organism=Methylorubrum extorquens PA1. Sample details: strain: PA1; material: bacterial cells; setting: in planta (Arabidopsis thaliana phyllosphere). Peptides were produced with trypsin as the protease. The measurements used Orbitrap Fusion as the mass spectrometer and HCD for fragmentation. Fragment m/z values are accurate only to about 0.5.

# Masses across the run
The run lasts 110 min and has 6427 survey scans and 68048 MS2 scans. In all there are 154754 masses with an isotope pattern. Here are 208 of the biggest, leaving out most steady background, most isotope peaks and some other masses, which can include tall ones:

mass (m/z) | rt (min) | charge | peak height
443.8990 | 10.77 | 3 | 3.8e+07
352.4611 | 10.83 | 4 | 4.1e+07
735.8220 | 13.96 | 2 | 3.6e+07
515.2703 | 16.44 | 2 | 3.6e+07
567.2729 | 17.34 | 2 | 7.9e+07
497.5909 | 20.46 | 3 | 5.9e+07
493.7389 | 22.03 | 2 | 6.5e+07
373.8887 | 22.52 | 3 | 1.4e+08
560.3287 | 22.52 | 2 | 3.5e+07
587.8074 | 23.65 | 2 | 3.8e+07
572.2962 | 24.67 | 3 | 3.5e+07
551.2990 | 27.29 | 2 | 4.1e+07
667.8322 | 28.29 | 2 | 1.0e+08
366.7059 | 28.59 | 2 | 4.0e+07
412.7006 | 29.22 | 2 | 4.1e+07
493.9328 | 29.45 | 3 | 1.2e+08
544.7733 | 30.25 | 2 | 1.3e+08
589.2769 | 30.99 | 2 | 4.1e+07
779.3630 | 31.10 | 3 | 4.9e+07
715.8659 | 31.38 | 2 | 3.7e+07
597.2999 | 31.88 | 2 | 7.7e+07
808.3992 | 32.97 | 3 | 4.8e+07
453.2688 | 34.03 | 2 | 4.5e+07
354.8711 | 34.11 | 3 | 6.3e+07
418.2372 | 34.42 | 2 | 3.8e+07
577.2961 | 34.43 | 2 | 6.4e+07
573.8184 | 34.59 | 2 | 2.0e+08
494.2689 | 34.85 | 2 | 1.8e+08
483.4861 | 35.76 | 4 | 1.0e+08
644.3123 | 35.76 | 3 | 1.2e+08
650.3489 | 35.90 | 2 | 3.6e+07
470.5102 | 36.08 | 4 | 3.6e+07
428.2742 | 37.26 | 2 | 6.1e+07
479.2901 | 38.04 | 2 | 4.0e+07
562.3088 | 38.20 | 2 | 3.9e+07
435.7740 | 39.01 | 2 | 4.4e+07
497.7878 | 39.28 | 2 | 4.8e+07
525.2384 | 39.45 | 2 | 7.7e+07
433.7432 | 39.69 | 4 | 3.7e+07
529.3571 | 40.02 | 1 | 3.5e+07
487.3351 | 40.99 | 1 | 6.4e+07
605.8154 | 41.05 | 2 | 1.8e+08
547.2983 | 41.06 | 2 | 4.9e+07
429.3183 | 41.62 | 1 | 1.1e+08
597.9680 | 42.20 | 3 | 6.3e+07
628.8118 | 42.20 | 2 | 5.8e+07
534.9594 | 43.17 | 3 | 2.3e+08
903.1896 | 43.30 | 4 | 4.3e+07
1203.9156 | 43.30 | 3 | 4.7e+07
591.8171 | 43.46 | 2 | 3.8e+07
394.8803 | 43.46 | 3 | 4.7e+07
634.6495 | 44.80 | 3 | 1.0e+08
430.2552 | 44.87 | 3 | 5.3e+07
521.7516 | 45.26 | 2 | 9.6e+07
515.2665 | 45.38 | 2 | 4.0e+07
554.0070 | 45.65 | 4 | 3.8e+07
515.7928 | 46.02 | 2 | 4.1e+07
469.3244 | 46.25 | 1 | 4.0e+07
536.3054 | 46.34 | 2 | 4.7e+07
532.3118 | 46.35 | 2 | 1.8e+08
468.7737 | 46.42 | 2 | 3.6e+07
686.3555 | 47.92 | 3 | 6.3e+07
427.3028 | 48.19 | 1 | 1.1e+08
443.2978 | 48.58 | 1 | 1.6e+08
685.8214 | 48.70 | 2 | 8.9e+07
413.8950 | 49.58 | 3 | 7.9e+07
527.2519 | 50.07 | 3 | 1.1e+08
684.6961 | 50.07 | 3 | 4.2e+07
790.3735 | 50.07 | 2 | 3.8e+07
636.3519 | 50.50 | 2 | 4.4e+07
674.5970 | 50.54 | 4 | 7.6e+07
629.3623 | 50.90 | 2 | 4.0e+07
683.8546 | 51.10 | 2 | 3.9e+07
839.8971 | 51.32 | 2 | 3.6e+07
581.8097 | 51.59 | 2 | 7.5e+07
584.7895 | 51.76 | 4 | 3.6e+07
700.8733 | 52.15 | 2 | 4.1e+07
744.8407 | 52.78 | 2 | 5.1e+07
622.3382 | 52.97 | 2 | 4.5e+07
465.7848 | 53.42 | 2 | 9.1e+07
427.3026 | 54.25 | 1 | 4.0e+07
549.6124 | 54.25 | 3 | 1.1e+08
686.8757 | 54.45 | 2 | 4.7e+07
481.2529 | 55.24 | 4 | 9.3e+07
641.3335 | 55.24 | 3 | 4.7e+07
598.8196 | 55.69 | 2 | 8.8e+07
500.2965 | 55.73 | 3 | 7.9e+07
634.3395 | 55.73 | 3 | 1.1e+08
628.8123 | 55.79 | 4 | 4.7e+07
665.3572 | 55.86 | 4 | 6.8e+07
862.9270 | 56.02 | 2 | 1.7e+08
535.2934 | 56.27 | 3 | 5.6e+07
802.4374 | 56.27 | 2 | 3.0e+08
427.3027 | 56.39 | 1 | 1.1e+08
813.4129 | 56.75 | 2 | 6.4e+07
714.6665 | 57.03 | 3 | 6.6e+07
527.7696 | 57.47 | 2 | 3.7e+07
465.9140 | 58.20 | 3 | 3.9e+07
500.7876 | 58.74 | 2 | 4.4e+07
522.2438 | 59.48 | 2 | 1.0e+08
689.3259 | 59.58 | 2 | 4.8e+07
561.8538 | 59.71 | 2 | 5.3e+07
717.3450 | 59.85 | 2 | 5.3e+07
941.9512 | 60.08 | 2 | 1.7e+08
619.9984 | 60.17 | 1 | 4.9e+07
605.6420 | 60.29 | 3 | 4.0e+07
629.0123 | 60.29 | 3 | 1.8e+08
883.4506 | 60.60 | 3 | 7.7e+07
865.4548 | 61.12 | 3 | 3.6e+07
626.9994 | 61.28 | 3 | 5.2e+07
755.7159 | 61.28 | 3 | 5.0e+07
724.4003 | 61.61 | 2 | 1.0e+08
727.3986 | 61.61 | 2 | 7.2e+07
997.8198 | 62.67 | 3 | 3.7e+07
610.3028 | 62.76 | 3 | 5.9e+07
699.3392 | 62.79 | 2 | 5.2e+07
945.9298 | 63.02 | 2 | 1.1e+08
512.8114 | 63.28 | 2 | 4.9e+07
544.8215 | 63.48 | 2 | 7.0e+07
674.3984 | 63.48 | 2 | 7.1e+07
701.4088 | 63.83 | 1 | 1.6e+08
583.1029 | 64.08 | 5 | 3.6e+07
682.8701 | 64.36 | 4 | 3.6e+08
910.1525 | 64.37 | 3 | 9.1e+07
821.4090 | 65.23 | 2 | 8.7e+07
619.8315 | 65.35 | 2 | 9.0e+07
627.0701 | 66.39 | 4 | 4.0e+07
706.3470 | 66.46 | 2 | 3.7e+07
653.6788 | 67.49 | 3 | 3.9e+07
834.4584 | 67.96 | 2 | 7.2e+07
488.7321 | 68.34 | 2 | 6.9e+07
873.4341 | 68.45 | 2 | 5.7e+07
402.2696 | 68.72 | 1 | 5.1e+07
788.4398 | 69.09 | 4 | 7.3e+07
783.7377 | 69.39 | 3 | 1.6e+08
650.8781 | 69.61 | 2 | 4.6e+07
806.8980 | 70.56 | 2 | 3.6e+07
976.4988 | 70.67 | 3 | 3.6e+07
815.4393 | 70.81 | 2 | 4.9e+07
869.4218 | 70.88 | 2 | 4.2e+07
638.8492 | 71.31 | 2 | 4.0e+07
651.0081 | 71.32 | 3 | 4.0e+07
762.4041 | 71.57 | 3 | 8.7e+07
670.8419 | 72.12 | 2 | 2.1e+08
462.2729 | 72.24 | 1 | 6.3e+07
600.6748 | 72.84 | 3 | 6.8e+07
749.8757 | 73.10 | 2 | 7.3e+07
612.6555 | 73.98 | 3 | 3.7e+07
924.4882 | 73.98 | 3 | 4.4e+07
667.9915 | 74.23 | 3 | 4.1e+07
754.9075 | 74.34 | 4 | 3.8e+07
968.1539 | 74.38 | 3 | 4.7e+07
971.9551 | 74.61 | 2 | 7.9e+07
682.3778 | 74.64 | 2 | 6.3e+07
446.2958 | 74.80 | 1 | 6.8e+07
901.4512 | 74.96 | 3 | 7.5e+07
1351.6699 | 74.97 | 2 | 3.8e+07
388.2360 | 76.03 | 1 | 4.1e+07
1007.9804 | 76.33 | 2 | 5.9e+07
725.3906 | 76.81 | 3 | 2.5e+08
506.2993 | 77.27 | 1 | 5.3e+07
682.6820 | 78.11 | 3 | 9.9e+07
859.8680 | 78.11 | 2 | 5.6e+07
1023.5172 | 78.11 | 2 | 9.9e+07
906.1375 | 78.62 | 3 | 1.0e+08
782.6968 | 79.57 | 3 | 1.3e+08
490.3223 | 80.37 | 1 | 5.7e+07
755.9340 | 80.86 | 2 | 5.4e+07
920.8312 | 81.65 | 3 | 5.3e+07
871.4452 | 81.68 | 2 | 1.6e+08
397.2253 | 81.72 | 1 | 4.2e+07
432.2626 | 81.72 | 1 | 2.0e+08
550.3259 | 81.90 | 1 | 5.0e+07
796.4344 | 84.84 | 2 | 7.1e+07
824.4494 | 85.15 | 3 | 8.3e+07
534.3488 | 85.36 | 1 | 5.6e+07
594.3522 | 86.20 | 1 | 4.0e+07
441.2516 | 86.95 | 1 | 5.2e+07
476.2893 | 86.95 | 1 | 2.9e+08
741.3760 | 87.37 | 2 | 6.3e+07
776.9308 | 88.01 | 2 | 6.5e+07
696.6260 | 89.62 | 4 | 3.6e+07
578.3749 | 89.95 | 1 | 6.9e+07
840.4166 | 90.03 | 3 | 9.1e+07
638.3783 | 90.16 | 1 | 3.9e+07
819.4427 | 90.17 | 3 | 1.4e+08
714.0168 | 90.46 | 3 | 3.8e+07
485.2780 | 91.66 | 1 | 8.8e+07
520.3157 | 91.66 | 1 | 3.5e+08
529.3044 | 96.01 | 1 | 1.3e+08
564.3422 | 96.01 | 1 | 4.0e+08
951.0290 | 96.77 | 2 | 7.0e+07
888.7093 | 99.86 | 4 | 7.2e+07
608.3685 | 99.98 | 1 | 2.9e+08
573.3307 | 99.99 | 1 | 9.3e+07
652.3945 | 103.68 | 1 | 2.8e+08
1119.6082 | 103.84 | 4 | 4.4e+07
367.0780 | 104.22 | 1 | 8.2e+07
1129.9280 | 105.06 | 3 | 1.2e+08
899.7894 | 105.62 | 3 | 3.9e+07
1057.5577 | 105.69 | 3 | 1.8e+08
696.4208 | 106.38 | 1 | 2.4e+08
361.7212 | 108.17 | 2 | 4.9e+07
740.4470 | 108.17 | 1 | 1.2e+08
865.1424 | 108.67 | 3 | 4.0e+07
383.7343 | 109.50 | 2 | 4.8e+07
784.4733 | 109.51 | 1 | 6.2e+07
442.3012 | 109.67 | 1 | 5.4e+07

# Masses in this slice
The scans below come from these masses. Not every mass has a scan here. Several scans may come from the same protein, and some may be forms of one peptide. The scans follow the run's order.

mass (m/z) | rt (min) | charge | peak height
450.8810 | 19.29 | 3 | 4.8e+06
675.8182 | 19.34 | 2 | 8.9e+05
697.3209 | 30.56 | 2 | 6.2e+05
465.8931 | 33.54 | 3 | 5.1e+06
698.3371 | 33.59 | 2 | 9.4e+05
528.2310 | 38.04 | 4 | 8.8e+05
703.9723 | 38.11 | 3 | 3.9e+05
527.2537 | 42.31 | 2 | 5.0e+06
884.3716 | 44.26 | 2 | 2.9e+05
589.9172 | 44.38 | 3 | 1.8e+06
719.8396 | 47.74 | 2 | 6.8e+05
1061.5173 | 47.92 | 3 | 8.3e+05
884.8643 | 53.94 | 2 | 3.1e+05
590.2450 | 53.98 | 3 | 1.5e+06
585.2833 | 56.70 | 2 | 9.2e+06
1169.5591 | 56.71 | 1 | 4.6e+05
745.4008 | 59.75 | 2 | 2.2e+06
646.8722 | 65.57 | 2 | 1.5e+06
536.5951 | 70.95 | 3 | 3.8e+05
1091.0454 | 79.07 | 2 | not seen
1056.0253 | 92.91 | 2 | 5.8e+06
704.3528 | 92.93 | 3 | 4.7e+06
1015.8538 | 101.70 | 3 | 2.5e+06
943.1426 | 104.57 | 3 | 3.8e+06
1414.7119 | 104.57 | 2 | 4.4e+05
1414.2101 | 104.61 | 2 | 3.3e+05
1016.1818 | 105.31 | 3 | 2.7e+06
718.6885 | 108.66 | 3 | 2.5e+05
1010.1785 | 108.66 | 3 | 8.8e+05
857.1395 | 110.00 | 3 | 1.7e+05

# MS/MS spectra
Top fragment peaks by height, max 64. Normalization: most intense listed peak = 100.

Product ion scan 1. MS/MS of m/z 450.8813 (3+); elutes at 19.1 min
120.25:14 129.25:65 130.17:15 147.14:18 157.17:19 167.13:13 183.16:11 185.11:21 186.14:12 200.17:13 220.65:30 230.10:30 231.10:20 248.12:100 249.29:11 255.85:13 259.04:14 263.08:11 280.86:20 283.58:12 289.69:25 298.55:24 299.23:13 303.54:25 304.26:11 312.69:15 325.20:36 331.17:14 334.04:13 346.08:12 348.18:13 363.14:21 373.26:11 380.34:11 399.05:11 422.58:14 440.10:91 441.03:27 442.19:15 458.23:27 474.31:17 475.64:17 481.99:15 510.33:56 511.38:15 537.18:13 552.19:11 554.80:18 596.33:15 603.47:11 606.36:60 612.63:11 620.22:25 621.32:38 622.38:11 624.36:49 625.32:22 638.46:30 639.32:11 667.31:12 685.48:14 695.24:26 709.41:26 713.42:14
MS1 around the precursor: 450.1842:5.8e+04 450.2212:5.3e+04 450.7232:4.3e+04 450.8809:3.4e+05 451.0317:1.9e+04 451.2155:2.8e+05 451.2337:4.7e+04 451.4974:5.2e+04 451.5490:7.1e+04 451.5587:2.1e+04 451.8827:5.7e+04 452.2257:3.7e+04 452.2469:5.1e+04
Peak annotations:
  147.14 y1
  248.12 y2
  363.14 y3
  510.33 y4
  638.46 y5
  709.41 y6
  399.05 y7++
  458.23 b4
  713.42 b7
  552.19 b10++
  129.25 y1-H2O
  325.20 b3-H2O
  230.10 b4++ or y2-H2O
  120.25 imm F
  511.38 y4 isotope
  639.32 y5 isotope
Peptide: EGRDPSAQFDTK
Chance of being right: 0.99
Close rivals: -

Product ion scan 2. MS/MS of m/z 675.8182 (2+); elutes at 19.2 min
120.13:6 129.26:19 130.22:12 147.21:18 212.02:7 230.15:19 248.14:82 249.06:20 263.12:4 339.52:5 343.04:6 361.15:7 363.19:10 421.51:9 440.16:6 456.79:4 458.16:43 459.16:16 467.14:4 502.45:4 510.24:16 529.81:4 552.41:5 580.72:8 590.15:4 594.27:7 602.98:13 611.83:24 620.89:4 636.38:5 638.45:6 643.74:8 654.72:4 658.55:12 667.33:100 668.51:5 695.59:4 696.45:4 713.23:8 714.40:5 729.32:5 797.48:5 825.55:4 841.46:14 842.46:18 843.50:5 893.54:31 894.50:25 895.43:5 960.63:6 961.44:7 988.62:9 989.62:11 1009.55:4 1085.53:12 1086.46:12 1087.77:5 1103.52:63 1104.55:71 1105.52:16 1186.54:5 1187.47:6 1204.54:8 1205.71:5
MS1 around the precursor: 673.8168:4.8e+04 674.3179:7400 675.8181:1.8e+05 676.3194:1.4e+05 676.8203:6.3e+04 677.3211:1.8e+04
Same neutral mass as scan 1, in a different charge state and at about the same time. Recurring here: scan 1's b4, b7, y1, y2, y3, y4 and y5.
Peak annotations:
  147.21 y1
  248.14 y2
  363.19 y3
  510.24 y4
  638.45 y5
  893.54 y8
  343.04 b3
  458.16 b4
  713.23 b7
  841.46 b8
  421.51 b8++
  988.62 b9
  1103.52 b10
  1204.54 b11
  129.26 y1-H2O
  230.15 y2-H2O
  440.16 b4-H2O
  696.45 b7-NH3
  1085.53 b10-H2O
  1086.46 b10-NH3
  1186.54 b11-H2O
  1187.47 b11-NH3
  120.13 imm F
  459.16 b4 isotope
  1205.71 b11 isotope
Peptide: EGRDPSAQFDTK
Chance of being right: 0.99
Close rivals: -

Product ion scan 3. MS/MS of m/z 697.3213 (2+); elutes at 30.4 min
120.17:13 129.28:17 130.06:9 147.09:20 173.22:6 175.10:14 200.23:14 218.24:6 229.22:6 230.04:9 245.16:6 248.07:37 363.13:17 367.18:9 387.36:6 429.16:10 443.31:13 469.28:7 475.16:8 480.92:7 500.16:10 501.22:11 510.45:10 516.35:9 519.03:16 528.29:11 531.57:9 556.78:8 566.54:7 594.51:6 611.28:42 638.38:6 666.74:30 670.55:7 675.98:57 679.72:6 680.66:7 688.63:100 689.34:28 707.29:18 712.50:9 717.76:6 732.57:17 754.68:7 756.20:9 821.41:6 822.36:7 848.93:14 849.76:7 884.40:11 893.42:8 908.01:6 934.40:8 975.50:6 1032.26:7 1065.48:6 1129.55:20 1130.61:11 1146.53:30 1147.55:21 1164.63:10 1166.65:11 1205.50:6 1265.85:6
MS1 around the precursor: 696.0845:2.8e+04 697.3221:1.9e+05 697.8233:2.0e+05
Against scan 1, this peptide measures about 43.01 Da heavier. The peaks in common include scan 1's y1, y2, y3 and y5. Shifted by that mass: that scan's b4 to 501.22, b7 to 756.20.
Peak annotations:
  147.09 y1
  248.07 y2
  363.13 y3
  638.38 y5
  893.42 y8
  1164.63 y10
  611.28 y11++
  173.22 b1
  230.04 b2
  501.22 b4
  756.20 b7
  884.40 b8
  516.35 b9++
  1146.53 b10
  688.63 p-H2O++
  120.17 imm F
Peptide: (carb)-EGRDPSAQFDTK
Chance of being right: 0.80
Close rivals: -

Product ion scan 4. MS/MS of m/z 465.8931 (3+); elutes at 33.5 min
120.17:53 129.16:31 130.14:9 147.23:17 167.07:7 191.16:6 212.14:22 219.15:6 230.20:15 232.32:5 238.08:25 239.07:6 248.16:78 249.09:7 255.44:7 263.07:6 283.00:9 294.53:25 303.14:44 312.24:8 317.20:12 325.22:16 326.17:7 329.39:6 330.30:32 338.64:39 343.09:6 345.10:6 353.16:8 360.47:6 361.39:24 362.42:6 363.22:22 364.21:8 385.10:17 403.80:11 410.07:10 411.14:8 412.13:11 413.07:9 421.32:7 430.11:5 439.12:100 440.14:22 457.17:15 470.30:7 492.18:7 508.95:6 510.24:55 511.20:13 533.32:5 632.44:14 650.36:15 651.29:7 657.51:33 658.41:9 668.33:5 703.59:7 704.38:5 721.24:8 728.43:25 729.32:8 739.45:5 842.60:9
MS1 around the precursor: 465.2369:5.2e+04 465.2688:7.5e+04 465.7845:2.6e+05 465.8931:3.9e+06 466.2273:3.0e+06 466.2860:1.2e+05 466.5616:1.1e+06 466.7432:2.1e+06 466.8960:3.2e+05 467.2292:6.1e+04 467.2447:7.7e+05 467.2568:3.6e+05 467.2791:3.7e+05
Peak annotations:
  147.23 y1
  248.16 y2
  363.22 y3
  510.24 y4
  657.51 y5
  329.39 y5++
  728.43 y6
  470.30 y8++
  343.09 b3
  457.17 b4
  668.33 b6
  739.45 b7
  129.16 y1-H2O
  230.20 y2-H2O
  492.18 y4-H2O
  325.22 b3-H2O
  650.36 b6-H2O
  361.39 b7-H2O++
  120.17 imm F
  511.20 y4 isotope
  658.41 y5 isotope
  729.32 y6 isotope
Peptide: EGRNPNAFFDTK
Chance of being right: 0.99
Close rivals: -

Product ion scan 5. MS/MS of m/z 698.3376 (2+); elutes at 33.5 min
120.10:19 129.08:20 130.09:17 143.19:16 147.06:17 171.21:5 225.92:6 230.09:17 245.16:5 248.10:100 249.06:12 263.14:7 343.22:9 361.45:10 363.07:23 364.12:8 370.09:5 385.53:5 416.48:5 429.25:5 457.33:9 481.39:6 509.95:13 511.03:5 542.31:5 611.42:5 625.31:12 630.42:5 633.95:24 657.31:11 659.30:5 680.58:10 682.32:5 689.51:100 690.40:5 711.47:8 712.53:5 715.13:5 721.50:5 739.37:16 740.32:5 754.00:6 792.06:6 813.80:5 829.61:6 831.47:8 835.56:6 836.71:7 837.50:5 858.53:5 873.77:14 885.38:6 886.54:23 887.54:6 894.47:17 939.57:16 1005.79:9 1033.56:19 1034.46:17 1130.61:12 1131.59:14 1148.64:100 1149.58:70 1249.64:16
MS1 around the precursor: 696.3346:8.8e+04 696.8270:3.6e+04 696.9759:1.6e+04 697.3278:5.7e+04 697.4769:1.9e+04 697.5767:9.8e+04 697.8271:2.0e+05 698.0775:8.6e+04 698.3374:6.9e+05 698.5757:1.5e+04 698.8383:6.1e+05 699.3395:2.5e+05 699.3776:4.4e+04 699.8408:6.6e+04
Same neutral mass as scan 4, in a different charge state and at about the same time. Shared peaks include scan 4's b3, b4, b7, y1, y2, y3 and y5.
Peak annotations:
  147.06 y1
  248.10 y2
  363.07 y3
  657.31 y5
  939.57 y8
  633.95 y11++
  343.22 b3
  457.33 b4
  739.37 b7
  886.54 b8
  1033.56 b9
  1148.64 b10
  1249.64 b11
  129.08 y1-H2O
  230.09 y2-H2O
  721.50 b7-H2O
  1130.61 b10-H2O
  1131.59 b10-NH3
  429.25 a4
  858.53 a8
  689.51 p-H2O++
  120.10 imm F
  364.12 y3 isotope
  740.32 b7 isotope
  887.54 b8 isotope
  1149.58 b10 isotope
Peptide: EGRNPNAFFDTK
Chance of being right: 0.99
Close rivals: -

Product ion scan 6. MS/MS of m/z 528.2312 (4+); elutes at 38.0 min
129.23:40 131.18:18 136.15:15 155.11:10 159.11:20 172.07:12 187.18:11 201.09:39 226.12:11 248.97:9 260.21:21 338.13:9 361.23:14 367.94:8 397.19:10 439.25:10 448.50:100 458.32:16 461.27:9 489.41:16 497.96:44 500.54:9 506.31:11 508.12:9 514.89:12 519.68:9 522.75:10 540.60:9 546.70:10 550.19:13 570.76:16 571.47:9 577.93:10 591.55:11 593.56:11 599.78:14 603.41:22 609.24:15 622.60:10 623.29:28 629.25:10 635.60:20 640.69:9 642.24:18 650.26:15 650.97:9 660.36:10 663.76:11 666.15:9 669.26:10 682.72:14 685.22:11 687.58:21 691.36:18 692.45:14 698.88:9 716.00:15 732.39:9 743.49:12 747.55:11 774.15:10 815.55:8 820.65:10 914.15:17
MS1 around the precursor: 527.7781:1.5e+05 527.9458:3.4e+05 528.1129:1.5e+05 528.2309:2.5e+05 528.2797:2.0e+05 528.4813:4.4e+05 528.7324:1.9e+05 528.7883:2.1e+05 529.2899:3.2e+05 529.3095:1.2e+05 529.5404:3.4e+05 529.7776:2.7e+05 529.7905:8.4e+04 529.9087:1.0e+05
Peak annotations:
  361.23 y3
  489.41 y4
  732.39 y6
  448.50 y7++
  691.36 y11++
  172.07 b2
  201.09 b4++
  497.96 y12-H2O+++ or b9-H2O++
  136.15 imm Y
  159.11 imm W
Peptide: NGNDAEQHFSDYGWKEGR
Chance of being right: 0.99
Close rivals: -

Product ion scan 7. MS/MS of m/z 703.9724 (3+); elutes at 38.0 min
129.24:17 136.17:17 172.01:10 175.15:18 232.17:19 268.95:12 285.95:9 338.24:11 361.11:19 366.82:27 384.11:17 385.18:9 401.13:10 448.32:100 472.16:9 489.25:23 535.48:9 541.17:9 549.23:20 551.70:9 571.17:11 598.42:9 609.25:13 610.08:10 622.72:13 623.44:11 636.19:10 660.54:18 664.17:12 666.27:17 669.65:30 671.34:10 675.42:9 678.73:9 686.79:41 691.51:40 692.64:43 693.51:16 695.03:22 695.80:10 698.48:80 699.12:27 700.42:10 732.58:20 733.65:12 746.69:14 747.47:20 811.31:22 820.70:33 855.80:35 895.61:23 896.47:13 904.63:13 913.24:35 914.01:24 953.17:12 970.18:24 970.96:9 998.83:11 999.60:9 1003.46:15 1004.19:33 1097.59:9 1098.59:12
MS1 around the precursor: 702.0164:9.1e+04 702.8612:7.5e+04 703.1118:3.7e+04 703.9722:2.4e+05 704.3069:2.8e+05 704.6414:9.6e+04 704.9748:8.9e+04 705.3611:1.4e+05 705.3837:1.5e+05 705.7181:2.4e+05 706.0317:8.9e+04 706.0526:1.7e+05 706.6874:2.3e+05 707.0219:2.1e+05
Same neutral mass as scan 6, at another charge and at about the same time. The peaks in common include scan 6's b2, y3, y4, y6, y7++ and y11++.
Peak annotations:
  175.15 y1
  232.17 y2
  361.11 y3
  489.25 y4
  675.42 y5
  338.24 y5++
  732.58 y6
  895.61 y7
  448.32 y7++
  1097.59 y9
  549.23 y9++
  622.72 y10++
  691.51 y11++
  855.80 y14++
  913.24 y15++
  609.25 y15+++
  970.18 y16++
  998.83 y17++
  666.27 y17+++
  172.01 b2
  285.95 b3
  401.13 b4
  472.16 b5
  384.11 b4-NH3
  366.82 y9+++ or y6++
  136.17 imm Y
  733.65 y6 isotope
  896.47 y7 isotope
Peptide: NGNDAEQHFSDYGWKEGR
Chance of being right: 0.99
Close rivals: -

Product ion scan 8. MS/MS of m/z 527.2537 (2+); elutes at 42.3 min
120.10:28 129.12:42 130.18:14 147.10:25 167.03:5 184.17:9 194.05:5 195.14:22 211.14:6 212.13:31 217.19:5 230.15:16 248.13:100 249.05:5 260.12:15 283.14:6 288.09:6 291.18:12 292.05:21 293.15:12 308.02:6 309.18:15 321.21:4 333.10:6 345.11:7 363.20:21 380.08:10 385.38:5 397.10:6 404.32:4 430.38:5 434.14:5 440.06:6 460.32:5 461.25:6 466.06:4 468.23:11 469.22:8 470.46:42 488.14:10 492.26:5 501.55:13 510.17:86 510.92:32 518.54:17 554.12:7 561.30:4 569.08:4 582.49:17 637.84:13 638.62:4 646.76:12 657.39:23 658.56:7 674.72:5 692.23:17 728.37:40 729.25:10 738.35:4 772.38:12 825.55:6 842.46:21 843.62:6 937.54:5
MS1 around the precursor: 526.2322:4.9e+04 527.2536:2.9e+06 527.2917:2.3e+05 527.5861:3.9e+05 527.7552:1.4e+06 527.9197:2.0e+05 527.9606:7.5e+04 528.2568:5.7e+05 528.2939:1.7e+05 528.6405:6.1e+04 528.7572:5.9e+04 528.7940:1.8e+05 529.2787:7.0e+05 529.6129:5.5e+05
Relative to scan 4, the neutral mass is about 342.16 Da lighter. The peaks in common include scan 4's y1, y2, y3, y4, y5, y6 and y8++. Moved by the same mass: that scan's b7 to 397.10 (b4 here).
Peak annotations:
  147.10 y1
  248.13 y2
  363.20 y3
  510.17 y4
  657.39 y5
  728.37 y6
  842.46 y7
  470.46 y8++
  212.13 b2
  397.10 b4
  129.12 y1-H2O
  230.15 y2-H2O
  345.11 y3-H2O
  492.26 y4-H2O
  194.05 b2-H2O
  195.14 b2-NH3
  309.18 b3-NH3
  380.08 b4-NH3
  184.17 a2
  518.54 p-H2O++
  120.10 imm F
  658.56 y5 isotope
  729.25 y6 isotope
  843.62 y7 isotope
Peptide: NPNAFFDTK
Chance of being right: 0.99
Close rivals: -

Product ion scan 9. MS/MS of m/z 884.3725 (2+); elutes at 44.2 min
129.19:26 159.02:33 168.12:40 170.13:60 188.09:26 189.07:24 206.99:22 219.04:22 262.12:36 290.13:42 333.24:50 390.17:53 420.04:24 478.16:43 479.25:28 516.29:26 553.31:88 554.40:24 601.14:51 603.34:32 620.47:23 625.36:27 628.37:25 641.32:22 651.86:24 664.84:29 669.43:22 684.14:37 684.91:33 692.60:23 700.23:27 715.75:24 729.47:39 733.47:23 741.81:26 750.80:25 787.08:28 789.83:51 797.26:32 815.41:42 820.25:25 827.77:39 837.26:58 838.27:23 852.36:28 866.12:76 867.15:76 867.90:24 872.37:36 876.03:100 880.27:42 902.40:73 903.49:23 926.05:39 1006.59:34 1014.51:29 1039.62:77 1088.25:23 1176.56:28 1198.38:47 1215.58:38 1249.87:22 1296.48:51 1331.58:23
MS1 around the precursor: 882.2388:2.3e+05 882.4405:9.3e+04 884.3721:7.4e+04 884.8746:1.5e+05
Compared with scan 7, the neutral mass is about 342.16 Da lighter. Moved by the same mass, divided by the ion's charge: that scan's y5 to 333.24 (y2 here), y6 to 390.17 (y3 here), y7 to 553.31 (y4 here), y15++ to 741.81 (y12++ here), y17++ to 827.77 (y14++ here).
Peak annotations:
  333.24 y2
  390.17 y3
  553.31 y4
  902.40 y7
  1039.62 y8
  1296.48 y10
  741.81 y12++
  827.77 y14++
  601.14 b6
  729.47 b7
  1215.58 b11
  129.19 y1-H2O
  159.02 imm W
  554.40 y4 isotope
  903.49 y7 isotope
Peptide: NGNDAEQHFSDYGWK
Chance of being right: 0.99
Close rivals: -

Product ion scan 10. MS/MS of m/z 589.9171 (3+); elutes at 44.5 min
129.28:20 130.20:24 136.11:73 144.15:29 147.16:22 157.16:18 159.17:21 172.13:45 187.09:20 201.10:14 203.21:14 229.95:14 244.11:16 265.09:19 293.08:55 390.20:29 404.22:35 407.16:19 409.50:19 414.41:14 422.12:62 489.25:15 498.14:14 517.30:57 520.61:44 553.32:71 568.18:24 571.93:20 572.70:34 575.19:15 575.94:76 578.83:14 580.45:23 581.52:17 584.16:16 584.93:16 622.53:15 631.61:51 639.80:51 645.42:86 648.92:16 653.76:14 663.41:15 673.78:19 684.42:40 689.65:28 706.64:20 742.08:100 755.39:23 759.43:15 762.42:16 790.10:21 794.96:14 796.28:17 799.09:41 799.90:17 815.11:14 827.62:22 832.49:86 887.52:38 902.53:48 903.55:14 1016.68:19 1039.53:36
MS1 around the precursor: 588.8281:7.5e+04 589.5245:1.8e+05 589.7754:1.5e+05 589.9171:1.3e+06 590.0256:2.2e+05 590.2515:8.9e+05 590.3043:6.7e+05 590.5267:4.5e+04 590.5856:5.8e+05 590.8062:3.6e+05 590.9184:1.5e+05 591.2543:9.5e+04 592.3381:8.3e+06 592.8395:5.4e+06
Same neutral mass as scan 9, at another charge and at about the same time. Recurring here: that scan's y3, y4, y7, y8, y12++ and y14++.
Peak annotations:
  147.16 y1
  390.20 y3
  553.32 y4
  755.39 y6
  902.53 y7
  1039.53 y8
  520.61 y8++
  648.92 y10++
  684.42 y11++
  742.08 y12++
  799.09 y13++
  827.62 y14++
  172.13 b2
  144.15 a2
  136.11 imm Y
  159.17 imm W
  903.55 y7 isotope
Peptide: NGNDAEQHFSDYGWK
Chance of being right: 0.99
Close rivals: -

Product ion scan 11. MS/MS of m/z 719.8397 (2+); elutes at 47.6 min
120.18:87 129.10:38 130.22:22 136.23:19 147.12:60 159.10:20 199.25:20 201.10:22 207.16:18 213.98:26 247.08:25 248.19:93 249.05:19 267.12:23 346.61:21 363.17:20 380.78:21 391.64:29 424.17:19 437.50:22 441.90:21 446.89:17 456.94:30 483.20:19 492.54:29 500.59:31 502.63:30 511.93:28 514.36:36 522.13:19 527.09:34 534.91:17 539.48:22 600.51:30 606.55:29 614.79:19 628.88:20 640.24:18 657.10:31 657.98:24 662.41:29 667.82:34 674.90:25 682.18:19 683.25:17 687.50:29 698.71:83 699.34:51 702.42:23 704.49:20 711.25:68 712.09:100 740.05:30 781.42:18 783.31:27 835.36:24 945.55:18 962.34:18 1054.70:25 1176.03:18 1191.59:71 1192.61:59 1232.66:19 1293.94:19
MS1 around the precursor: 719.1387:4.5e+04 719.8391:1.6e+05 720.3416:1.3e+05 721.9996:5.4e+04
Compared with scan 5, the neutral mass is about 43.00 Da heavier. The peaks in common include scan 5's y1, y2, y3 and y5. Shifted by that mass: scan 5's b10 to 1191.59.
Peak annotations:
  147.12 y1
  248.19 y2
  363.17 y3
  657.10 y5
  527.09 y9++
  1191.59 b10
  129.10 y1-H2O
  640.24 y5-NH3
  483.20 b4-NH3
  120.18 imm F
  1192.61 b10 isotope
Peptide: (carb)-EGRNPNAFFDTK
Chance of being right: 0.80
Close rivals: -

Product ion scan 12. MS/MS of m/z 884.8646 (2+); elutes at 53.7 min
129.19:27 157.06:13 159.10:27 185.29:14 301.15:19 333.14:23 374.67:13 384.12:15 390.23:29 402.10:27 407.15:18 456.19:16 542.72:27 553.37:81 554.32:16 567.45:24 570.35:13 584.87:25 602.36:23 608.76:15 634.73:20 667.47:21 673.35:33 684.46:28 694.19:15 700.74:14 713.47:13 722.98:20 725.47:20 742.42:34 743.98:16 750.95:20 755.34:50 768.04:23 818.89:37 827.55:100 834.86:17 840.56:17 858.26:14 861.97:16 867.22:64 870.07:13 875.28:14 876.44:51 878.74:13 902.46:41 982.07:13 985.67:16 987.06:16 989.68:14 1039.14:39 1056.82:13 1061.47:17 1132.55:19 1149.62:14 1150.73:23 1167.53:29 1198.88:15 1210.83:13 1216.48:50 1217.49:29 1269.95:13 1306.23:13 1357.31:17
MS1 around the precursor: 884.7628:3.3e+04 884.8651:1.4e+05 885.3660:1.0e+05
Against scan 9, this peptide measures about 0.98 Da heavier. The peaks in common include scan 9's y2, y3, y4, y7 and y14++.
Peak annotations:
  333.14 y2
  390.23 y3
  553.37 y4
  755.34 y6
  902.46 y7
  1167.53 y9
  684.46 y11++
  827.55 y14++
  402.10 b4
  867.22 b8
  1216.48 b11
  608.76 b11++
  129.19 y1-H2O
  384.12 b4-H2O
  456.19 b5-NH3
  159.10 imm W
  554.32 y4 isotope
  1217.49 b11 isotope
Peptide: N(deam)GNDAEQHFSDYGWK
Chance of being right: 0.95
Close rivals: -

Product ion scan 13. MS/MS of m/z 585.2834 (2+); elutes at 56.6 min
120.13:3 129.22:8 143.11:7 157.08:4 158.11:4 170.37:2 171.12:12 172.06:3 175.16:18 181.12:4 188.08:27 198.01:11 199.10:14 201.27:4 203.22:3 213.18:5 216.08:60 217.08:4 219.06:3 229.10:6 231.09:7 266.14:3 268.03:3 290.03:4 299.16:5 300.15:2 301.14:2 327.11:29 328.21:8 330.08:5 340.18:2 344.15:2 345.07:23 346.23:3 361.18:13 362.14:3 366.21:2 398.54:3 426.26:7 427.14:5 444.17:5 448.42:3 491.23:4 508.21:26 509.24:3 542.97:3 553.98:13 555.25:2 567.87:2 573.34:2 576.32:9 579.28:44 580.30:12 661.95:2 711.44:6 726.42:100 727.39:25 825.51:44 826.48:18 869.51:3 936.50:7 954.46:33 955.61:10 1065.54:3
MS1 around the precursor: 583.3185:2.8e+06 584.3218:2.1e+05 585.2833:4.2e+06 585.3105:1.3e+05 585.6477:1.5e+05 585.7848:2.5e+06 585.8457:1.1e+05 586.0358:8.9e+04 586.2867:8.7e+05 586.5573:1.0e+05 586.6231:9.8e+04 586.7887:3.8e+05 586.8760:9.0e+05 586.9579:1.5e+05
Peak annotations:
  175.16 y1
  361.18 y3
  508.21 y4
  579.28 y5
  726.42 y6
  825.51 y7
  954.46 y8
  216.08 b2
  345.07 b3
  444.17 b4
  157.08 y1-H2O
  344.15 y3-NH3
  491.23 y4-NH3
  936.50 y8-H2O
  198.01 b2-H2O
  199.10 b2-NH3
  327.11 b3-H2O
  426.26 b4-H2O
  573.34 b5-H2O
  188.08 a2
  576.32 p-H2O++
  120.13 imm F
  362.14 y3 isotope
  509.24 y4 isotope
  580.30 y5 isotope
  727.39 y6 isotope
  826.48 y7 isotope
  955.61 y8 isotope
Peptide: NTEVFAFADR
Chance of being right: 0.99
Close rivals: -

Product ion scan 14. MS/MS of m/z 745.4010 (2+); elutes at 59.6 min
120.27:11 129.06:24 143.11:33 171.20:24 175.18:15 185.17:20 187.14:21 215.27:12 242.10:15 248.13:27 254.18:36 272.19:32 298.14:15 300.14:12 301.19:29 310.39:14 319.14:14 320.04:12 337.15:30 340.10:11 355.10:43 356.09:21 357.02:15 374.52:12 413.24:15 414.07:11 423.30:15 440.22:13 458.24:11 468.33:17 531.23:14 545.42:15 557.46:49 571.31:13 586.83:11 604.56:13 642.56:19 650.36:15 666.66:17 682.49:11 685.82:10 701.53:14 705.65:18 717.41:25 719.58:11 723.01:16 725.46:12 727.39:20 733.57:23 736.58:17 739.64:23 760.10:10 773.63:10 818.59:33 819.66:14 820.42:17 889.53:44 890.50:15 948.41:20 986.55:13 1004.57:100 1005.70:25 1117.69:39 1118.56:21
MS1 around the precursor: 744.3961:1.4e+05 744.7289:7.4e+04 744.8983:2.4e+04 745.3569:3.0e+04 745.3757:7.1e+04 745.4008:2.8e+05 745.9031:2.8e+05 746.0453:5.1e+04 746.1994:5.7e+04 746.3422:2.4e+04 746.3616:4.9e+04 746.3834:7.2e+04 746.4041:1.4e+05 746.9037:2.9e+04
Peak annotations:
  248.13 y2
  557.46 y5
  717.41 y6
  818.59 y7
  889.53 y8
  1004.57 y9
  1117.69 y10
  171.20 b2
  272.19 b3
  986.55 y9-H2O
  254.18 b3-H2O
  468.33 b5-H2O
  143.11 a2
  736.58 p-H2O++
  819.66 y7 isotope
  890.50 y8 isotope
  1005.70 y9 isotope
  1118.56 y10 isotope
Peptide: GLTTIDATC(cam)PLVTK
Chance of being right: 0.99
Close rivals: -

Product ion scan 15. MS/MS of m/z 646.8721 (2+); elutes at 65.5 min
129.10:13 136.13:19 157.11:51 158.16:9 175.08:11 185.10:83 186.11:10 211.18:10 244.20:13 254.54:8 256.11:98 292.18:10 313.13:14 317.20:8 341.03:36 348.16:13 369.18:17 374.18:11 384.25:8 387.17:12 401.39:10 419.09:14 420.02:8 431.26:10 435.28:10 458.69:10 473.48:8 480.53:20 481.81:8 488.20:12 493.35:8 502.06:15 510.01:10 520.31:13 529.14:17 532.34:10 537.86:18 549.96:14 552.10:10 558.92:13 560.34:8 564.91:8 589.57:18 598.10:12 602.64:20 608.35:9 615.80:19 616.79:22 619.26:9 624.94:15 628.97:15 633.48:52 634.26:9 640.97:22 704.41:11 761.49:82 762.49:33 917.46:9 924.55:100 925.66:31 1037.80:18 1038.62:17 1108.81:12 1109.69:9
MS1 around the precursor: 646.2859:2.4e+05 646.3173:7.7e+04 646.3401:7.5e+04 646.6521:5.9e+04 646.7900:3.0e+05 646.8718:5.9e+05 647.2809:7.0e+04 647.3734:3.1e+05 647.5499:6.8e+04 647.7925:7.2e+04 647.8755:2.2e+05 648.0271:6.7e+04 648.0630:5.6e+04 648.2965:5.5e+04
Peak annotations:
  175.08 y1
  633.48 y5
  704.41 y6
  761.49 y7
  924.55 y8
  1037.80 y9
  1108.81 y10
  185.10 b2
  256.11 b3
  369.18 b4
  532.34 b5
  589.57 b6
  157.11 a2 or y1-H2O
  136.13 imm Y
  762.49 y7 isotope
  925.66 y8 isotope
  1109.69 y10 isotope
Peptide: ALAIYGAPVYVR
Chance of being right: 0.99
Close rivals: -

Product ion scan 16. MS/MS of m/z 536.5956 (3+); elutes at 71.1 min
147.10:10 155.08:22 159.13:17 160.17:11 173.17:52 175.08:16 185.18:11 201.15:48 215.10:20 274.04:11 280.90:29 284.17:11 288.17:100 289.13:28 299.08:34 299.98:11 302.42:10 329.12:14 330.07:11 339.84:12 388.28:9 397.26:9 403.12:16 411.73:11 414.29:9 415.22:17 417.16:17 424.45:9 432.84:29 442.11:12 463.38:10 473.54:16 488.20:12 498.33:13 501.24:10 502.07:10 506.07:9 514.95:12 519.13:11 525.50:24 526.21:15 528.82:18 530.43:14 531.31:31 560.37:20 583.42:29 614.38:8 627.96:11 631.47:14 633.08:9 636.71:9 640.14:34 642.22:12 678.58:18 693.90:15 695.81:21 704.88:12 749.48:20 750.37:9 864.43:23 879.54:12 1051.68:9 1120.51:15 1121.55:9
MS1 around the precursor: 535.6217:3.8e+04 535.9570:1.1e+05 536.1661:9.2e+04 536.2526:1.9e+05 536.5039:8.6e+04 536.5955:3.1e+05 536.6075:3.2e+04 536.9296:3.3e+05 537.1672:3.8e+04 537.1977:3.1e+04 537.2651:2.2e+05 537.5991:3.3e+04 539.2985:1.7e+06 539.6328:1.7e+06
Peak annotations:
  175.08 y1
  288.17 y2
  403.12 y3
  531.31 y4
  339.84 y5++
  749.48 y6
  864.43 y7
  432.84 y7++
  526.21 y8++
  583.42 y9++
  640.14 y10++
  201.15 b2
  173.17 a2
  415.22 a4
  159.13 imm W
  750.37 y6 isotope
Peptide: AEEIDWDAFKDIR
Chance of being right: 0.99
Close rivals: -

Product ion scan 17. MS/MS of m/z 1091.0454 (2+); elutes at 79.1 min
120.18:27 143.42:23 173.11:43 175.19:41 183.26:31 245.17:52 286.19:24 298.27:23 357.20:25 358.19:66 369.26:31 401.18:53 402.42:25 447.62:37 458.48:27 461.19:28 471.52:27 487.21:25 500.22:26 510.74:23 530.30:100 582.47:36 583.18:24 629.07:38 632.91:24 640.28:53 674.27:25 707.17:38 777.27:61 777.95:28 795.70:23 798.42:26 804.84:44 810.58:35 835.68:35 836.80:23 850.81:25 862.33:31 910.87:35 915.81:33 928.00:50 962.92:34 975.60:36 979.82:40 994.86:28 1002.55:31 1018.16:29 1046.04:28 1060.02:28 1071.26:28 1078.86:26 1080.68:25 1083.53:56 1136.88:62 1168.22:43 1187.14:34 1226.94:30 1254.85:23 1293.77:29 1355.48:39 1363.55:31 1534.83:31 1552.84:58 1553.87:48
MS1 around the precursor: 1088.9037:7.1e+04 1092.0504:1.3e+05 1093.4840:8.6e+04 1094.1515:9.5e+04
Peak annotations:
  582.47 y6
  1552.84 y16
  777.27 y16++
  173.11 b1
  286.19 b2
  401.18 b3
  530.30 b4
  629.07 b5
  1018.16 b20++
  357.20 y4-NH3
  798.42 y8-H2O
  120.18 imm F
  1553.87 y16 isotope
Peptide: (carb)-ELDEVPDSGAPVIFSAHGVAK
Chance of being right: 0.40
Close rivals: -

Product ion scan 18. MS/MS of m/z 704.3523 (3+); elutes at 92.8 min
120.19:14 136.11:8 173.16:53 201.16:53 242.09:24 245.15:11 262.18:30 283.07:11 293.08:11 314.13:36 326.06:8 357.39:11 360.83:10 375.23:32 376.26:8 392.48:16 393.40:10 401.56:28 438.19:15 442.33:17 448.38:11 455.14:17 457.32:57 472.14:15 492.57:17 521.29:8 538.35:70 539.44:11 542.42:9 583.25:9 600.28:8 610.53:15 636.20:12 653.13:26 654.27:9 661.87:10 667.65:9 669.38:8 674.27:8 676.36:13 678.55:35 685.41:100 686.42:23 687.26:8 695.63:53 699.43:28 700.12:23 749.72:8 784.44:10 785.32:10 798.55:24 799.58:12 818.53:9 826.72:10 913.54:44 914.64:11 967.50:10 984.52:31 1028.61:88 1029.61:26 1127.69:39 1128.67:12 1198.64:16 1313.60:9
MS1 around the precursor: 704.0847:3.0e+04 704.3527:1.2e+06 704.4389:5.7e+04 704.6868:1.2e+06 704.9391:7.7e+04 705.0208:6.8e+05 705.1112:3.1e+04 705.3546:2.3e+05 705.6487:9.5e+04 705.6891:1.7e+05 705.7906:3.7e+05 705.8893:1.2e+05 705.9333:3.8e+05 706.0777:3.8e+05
Peak annotations:
  262.18 y2
  375.23 y3
  538.35 y4
  685.41 y5
  798.55 y6
  913.54 y7
  1028.61 y8
  1127.69 y9
  749.72 y13++
  201.16 b2
  314.13 b3
  442.33 b4
  785.32 b8
  457.32 b9++
  984.52 b10
  542.42 b11++
  1313.60 b13
  245.15 y2-NH3
  521.29 y4-NH3
  967.50 b10-NH3
  173.16 a2
  600.28 y10++ or b12++
  1198.64 y10 or b12
  120.19 imm F
  136.11 imm Y
  376.26 y3 isotope
  539.44 y4 isotope
  686.42 y5 isotope
  799.58 y6 isotope
  914.64 y7 isotope
  1029.61 y8 isotope
  1128.67 y9 isotope
Peptide: SILQGDGNQAVDDLFYLSR
Chance of being right: 0.99
Close rivals: -

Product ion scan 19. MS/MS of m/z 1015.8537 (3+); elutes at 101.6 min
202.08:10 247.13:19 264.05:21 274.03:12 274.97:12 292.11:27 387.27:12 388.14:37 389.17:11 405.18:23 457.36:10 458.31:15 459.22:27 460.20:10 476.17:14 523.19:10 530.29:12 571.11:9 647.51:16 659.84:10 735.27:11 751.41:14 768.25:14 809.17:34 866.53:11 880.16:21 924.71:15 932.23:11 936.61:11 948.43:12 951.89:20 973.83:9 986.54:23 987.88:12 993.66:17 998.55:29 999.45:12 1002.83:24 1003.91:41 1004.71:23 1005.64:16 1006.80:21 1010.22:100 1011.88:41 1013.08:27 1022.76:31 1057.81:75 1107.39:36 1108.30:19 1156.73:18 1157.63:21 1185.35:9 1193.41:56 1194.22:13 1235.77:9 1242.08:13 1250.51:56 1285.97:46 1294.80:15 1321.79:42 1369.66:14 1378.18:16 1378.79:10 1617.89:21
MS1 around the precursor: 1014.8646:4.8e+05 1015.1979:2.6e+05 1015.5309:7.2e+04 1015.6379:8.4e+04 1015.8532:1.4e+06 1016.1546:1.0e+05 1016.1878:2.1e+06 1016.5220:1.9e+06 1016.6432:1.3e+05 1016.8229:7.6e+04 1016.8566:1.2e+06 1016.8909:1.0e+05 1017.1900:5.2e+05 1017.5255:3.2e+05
Peak annotations:
  751.41 y7
  880.16 y8
  993.66 y9
  1156.73 y10
  647.51 y11++
  809.17 y14++
  1057.81 y20++
  1107.39 y21++
  1193.41 y23++
  1250.51 y24++
  1285.97 y25++
  1378.18 y27++
  292.11 b2
  405.18 b3
  476.17 b4
  932.23 b9
  387.27 b3-H2O
  388.14 b3-NH3
  458.31 b4-H2O
  459.22 b4-NH3
  530.29 b5-NH3
  936.61 b19-H2O++
  264.05 a2
  274.03 b2-H2O or b5++
  986.54 y18++ or b10-NH3
  1010.22 p-H2O+++
  389.17 b3-NH3 isotope
Peptide: QYLAANGDVAAAGLNPLLHYLEYGAVEGR
Chance of being right: 0.99
Close rivals: -

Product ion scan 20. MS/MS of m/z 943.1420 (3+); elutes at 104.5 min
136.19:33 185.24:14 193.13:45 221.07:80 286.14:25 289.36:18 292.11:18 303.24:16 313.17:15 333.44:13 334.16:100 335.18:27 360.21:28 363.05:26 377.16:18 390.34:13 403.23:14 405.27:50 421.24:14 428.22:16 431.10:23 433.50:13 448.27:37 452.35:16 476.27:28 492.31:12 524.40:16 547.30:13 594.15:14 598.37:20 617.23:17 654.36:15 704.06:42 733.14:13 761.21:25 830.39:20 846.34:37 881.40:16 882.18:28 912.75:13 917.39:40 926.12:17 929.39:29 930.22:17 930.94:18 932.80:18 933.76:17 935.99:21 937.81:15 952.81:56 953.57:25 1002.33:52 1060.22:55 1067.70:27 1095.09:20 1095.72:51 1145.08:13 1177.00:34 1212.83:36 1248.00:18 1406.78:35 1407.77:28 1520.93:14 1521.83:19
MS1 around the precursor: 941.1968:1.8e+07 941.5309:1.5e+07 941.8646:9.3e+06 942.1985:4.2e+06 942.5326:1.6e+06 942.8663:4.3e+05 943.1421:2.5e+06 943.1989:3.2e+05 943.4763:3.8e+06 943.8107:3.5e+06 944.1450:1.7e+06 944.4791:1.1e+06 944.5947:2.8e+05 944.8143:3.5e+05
Peak annotations:
  390.34 y3
  654.36 y5
  1067.70 y8
  1406.78 y11
  704.06 y11++
  1520.93 y12
  846.34 y14++
  917.39 y16++
  952.81 y17++
  1002.33 y18++
  1095.09 y20++
  1177.00 y21++
  221.07 b2
  334.16 b3
  405.27 b4
  476.27 b5
  193.13 a2
  448.27 a5
  881.40 y15++ or b18++
  1248.00 y23++ or b24++
  136.19 imm Y
  1407.77 y11 isotope
Peptide: GYLAAYADVAAAGINPLEHYLTYGWK
Chance of being right: 0.99
Close rivals: -

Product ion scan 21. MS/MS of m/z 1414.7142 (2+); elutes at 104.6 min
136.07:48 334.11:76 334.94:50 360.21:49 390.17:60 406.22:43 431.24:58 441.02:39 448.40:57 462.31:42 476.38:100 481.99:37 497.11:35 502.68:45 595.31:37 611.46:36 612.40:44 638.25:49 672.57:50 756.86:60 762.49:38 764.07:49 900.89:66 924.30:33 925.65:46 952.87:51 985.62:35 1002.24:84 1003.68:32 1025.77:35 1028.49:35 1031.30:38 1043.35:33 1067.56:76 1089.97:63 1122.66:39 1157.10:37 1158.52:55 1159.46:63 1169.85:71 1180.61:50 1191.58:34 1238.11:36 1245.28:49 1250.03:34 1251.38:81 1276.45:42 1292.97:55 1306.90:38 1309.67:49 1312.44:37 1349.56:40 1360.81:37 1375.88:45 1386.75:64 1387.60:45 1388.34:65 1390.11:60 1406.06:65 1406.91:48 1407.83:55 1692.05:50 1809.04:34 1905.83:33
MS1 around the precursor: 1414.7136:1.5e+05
Peak annotations: -
Peptide: unidentified

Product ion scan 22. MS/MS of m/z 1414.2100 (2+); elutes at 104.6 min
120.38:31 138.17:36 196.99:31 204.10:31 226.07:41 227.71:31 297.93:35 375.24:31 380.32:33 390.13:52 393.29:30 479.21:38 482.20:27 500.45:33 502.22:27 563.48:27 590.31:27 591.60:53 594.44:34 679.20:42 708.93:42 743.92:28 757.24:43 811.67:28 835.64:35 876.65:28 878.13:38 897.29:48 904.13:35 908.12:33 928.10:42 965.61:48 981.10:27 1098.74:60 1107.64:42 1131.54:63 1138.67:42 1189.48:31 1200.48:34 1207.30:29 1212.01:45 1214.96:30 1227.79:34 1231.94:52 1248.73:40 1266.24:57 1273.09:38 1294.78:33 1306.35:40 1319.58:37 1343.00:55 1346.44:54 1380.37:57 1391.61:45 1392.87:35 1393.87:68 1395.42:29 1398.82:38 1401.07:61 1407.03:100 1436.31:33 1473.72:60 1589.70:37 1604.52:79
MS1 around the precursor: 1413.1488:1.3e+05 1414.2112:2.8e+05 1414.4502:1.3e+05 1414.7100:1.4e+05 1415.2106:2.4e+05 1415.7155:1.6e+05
Peak annotations:
  390.13 y3
  1212.01 y22++
Peptide: GYLAAYADVAAAGINPLEHYLTYGWK
Chance of being right: 0.45
Close rivals: HC(cam)PAVSVLVSARTAGRAEGGMATEMLR 0.20

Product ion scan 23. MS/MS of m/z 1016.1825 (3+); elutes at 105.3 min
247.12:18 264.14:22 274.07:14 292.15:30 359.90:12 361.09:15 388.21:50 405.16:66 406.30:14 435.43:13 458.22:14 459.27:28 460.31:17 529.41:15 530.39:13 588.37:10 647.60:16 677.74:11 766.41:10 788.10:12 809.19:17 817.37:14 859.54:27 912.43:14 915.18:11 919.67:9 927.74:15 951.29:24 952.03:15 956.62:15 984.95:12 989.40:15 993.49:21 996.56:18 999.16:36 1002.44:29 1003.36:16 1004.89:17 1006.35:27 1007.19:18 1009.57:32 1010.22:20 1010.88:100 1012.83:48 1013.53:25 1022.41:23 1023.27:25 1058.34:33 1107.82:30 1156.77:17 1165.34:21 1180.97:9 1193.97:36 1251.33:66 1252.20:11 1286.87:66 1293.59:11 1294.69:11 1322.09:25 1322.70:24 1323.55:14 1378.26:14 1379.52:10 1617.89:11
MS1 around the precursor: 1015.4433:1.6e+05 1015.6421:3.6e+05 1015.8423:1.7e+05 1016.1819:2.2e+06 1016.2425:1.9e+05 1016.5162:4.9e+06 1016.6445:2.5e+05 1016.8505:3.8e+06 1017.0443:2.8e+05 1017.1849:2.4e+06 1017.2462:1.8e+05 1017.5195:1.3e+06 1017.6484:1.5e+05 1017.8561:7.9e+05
Relative to scan 19, the neutral mass is about 0.99 Da heavier. Recurring here: that scan's b2, b3, y9, y11++, y14++, y21++ and y27++.
Peak annotations:
  361.09 y3
  588.37 y6
  993.49 y9
  1293.59 y11
  647.60 y11++
  809.19 y14++
  951.29 y17++
  1022.41 y19++
  1058.34 y20++
  1107.82 y21++
  1165.34 y22++
  1193.97 y23++
  1322.09 y26++
  1378.26 y27++
  292.15 b2
  405.16 b3
  1013.53 y19-H2O++
  388.21 b3-NH3
  458.22 b4-H2O
  459.27 b4-NH3
  264.14 a2
  1010.22 p-H2O+++
  406.30 b3 isotope
  1294.69 y11 isotope
Peptide: QYLAANGDVAAAGLN(deam)PLLHYLEYGAVEGR
Chance of being right: 0.55
Close rivals: QYLAAN(deam)GDVAAAGLNPLLHYLEYGAVEGR 0.10

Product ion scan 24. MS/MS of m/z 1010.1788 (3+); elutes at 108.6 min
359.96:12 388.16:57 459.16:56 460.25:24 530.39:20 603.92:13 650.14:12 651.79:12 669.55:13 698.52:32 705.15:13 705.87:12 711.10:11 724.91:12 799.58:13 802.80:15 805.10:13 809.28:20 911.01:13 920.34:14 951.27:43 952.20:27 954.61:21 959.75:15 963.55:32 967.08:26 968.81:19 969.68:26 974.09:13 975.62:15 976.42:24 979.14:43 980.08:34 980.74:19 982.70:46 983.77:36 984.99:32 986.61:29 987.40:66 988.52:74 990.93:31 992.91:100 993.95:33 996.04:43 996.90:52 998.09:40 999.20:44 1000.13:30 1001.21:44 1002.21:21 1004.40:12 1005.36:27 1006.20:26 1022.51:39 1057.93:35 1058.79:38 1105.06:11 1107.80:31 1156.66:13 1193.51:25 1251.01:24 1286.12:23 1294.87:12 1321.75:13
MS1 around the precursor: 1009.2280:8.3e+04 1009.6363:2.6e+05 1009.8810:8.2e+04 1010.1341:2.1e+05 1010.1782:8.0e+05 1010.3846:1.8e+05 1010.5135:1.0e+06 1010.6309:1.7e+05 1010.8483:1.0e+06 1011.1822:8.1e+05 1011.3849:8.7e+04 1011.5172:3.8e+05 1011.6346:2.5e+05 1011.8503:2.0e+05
Compared with scan 19, this peptide measures about 17.02 Da lighter. Recurring here: that scan's y10, y14++, y20++, y23++ and y25++. Moved by the same mass: that scan's b3 to 388.16.
Peak annotations:
  1156.66 y10
  809.28 y14++
  951.27 y17++
  1022.51 y19++
  1057.93 y20++
  705.87 y20+++
  1193.51 y23++
  1286.12 y25++
  388.16 b3
  530.39 b5
  650.14 b14++
  975.62 y9-H2O
  799.58 b8-NH3
  969.68 b10-NH3
  986.61 b10 or y18++
  1004.40 p-H2O+++
Peptide: (pyro)-QYLAANGDVAAAGLNPLLHYLEYGAVEGR
Chance of being right: 0.90
Close rivals: -

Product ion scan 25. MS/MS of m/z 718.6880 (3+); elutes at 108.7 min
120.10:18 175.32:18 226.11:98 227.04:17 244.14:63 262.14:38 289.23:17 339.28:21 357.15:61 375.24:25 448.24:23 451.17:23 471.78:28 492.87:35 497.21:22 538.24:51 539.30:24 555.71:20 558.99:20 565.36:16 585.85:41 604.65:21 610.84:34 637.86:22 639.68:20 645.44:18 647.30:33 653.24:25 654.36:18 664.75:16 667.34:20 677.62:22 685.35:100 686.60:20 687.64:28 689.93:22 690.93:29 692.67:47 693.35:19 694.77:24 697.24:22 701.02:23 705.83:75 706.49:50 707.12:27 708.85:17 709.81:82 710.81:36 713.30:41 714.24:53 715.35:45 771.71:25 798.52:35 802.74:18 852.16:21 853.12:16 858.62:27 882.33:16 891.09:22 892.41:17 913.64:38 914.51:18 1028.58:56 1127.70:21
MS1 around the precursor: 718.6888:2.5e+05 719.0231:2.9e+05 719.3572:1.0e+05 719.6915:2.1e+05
Against scan 18, the neutral mass is about 43.01 Da heavier. The peaks in common include scan 18's y2, y3, y4, y5, y6, y7, y8 and y9. Moved by the same mass: that scan's b2 to 244.14, b3 to 357.15.
Peak annotations:
  262.14 y2
  375.24 y3
  538.24 y4
  685.35 y5
  798.52 y6
  913.64 y7
  1028.58 y8
  1127.70 y9
  244.14 b2
  357.15 b3
  714.24 b7
  667.34 y5-H2O
  226.11 b2-H2O
  339.28 b3-H2O
  120.10 imm F
  539.30 y4 isotope
  914.51 y7 isotope
Peptide: (carb)-SILQGDGNQAVDDLFYLSR
Chance of being right: 0.85
Close rivals: -

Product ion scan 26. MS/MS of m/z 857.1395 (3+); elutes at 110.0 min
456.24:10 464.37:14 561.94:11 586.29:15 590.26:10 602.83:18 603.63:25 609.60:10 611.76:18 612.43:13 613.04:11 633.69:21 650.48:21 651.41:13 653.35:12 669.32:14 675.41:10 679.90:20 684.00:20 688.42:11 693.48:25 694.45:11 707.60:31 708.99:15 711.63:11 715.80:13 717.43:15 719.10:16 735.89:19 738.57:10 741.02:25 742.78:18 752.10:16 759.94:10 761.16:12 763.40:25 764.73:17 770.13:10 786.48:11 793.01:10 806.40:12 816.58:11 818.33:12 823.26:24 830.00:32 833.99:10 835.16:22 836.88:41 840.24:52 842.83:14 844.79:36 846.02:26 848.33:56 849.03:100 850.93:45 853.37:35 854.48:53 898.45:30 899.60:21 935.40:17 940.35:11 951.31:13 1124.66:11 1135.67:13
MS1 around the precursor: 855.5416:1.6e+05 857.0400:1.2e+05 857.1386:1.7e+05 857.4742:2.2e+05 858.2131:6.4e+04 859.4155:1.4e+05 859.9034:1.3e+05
Peak annotations:
  464.37 y4
  650.48 y6
  763.40 y7
  836.88 y15++
  898.45 b10
  1124.66 b12
  612.43 b6 or b13++
  899.60 b10 isotope
Peptide: RLGLTAGASAPEVLVEEIIDAFAAR
Chance of being right: 0.90
Close rivals: -

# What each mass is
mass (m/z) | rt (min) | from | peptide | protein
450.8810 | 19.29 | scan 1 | EGRDPSAQFDTK | Calcium-binding protein (A0A1S1NVS5)
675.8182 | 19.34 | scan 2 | EGRDPSAQFDTK | Calcium-binding protein (A0A1S1NVS5)
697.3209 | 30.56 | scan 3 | (carb)-EGRDPSAQFDTK (uncertain) | Calcium-binding protein (A0A1S1NVS5), if the peptide is right
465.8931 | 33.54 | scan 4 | EGRNPNAFFDTK | Calcium-binding protein (A0A1S1NVS5)
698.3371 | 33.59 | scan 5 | EGRNPNAFFDTK | Calcium-binding protein (A0A1S1NVS5)
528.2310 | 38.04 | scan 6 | NGNDAEQHFSDYGWKEGR | Calcium-binding protein (A0A1S1NVS5)
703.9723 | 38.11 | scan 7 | NGNDAEQHFSDYGWKEGR | Calcium-binding protein (A0A1S1NVS5)
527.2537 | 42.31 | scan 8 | NPNAFFDTK | Calcium-binding protein (A0A1S1NVS5)
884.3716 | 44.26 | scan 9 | NGNDAEQHFSDYGWK | Calcium-binding protein (A0A1S1NVS5)
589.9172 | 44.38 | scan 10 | NGNDAEQHFSDYGWK | Calcium-binding protein (A0A1S1NVS5)
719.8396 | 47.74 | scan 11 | (carb)-EGRNPNAFFDTK (uncertain) | Calcium-binding protein (A0A1S1NVS5), if the peptide is right
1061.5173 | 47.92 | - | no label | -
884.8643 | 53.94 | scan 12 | N(deam)GNDAEQHFSDYGWK | Calcium-binding protein (A0A1S1NVS5)
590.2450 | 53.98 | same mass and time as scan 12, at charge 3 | N(deam)GNDAEQHFSDYGWK | Calcium-binding protein (A0A1S1NVS5)
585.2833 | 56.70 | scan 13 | NTEVFAFADR | Calcium-binding protein (A0A1S1NVS5)
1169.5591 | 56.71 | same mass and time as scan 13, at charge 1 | NTEVFAFADR | Calcium-binding protein (A0A1S1NVS5)
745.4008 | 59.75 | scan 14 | GLTTIDATC(cam)PLVTK | ispH
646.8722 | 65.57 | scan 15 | ALAIYGAPVYVR | ispH
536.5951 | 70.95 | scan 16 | AEEIDWDAFKDIR | ispH
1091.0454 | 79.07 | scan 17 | (carb)-ELDEVPDSGAPVIFSAHGVAK (only a guess) | ispH, if the peptide is right
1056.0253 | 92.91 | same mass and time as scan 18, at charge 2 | SILQGDGNQAVDDLFYLSR | Calcium-binding protein (A0A1S1NVS5)
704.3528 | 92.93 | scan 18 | SILQGDGNQAVDDLFYLSR | Calcium-binding protein (A0A1S1NVS5)
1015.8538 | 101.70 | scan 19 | QYLAANGDVAAAGLNPLLHYLEYGAVEGR | Calcium-binding protein (A0A1S1NVS5)
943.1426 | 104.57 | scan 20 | GYLAAYADVAAAGINPLEHYLTYGWK | Calcium-binding protein (A0A1S1NVS5)
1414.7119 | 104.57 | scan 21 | no label | -
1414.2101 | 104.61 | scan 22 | GYLAAYADVAAAGINPLEHYLTYGWK (only a guess) | Calcium-binding protein (A0A1S1NVS5), if the peptide is right
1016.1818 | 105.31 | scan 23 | QYLAANGDVAAAGLN(deam)PLLHYLEYGAVEGR (uncertain) | Calcium-binding protein (A0A1S1NVS5), if the peptide is right
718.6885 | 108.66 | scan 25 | (carb)-SILQGDGNQAVDDLFYLSR | Calcium-binding protein (A0A1S1NVS5)
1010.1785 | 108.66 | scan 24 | (pyro)-QYLAANGDVAAAGLNPLLHYLEYGAVEGR | Calcium-binding protein (A0A1S1NVS5)
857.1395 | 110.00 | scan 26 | RLGLTAGASAPEVLVEEIIDAFAAR | ispH

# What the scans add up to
- Scans 1, 2, 4, 5, 6, 7, 8, 9, 10, 12, 13, 18, 19, 20, 24 and 25: 9 peptides of Calcium-binding protein (BK022_23695, A0A1S1NVS5, Methylorubrum extorquens). These scans cover residues 224-252 and 259-352 of its 361 residues. Scans 3, 11, 22 and 23 may belong here too.
- Scans 14, 15, 16 and 26: 4 peptides of 4-hydroxy-3-methylbut-2-enyl diphosphate reductase (ispH, A0A1P8QTY5, Methylorubrum extorquens). These scans cover residues 51-62, 115-128 and 274-311 of its 340 residues. Scan 17 may belong here too.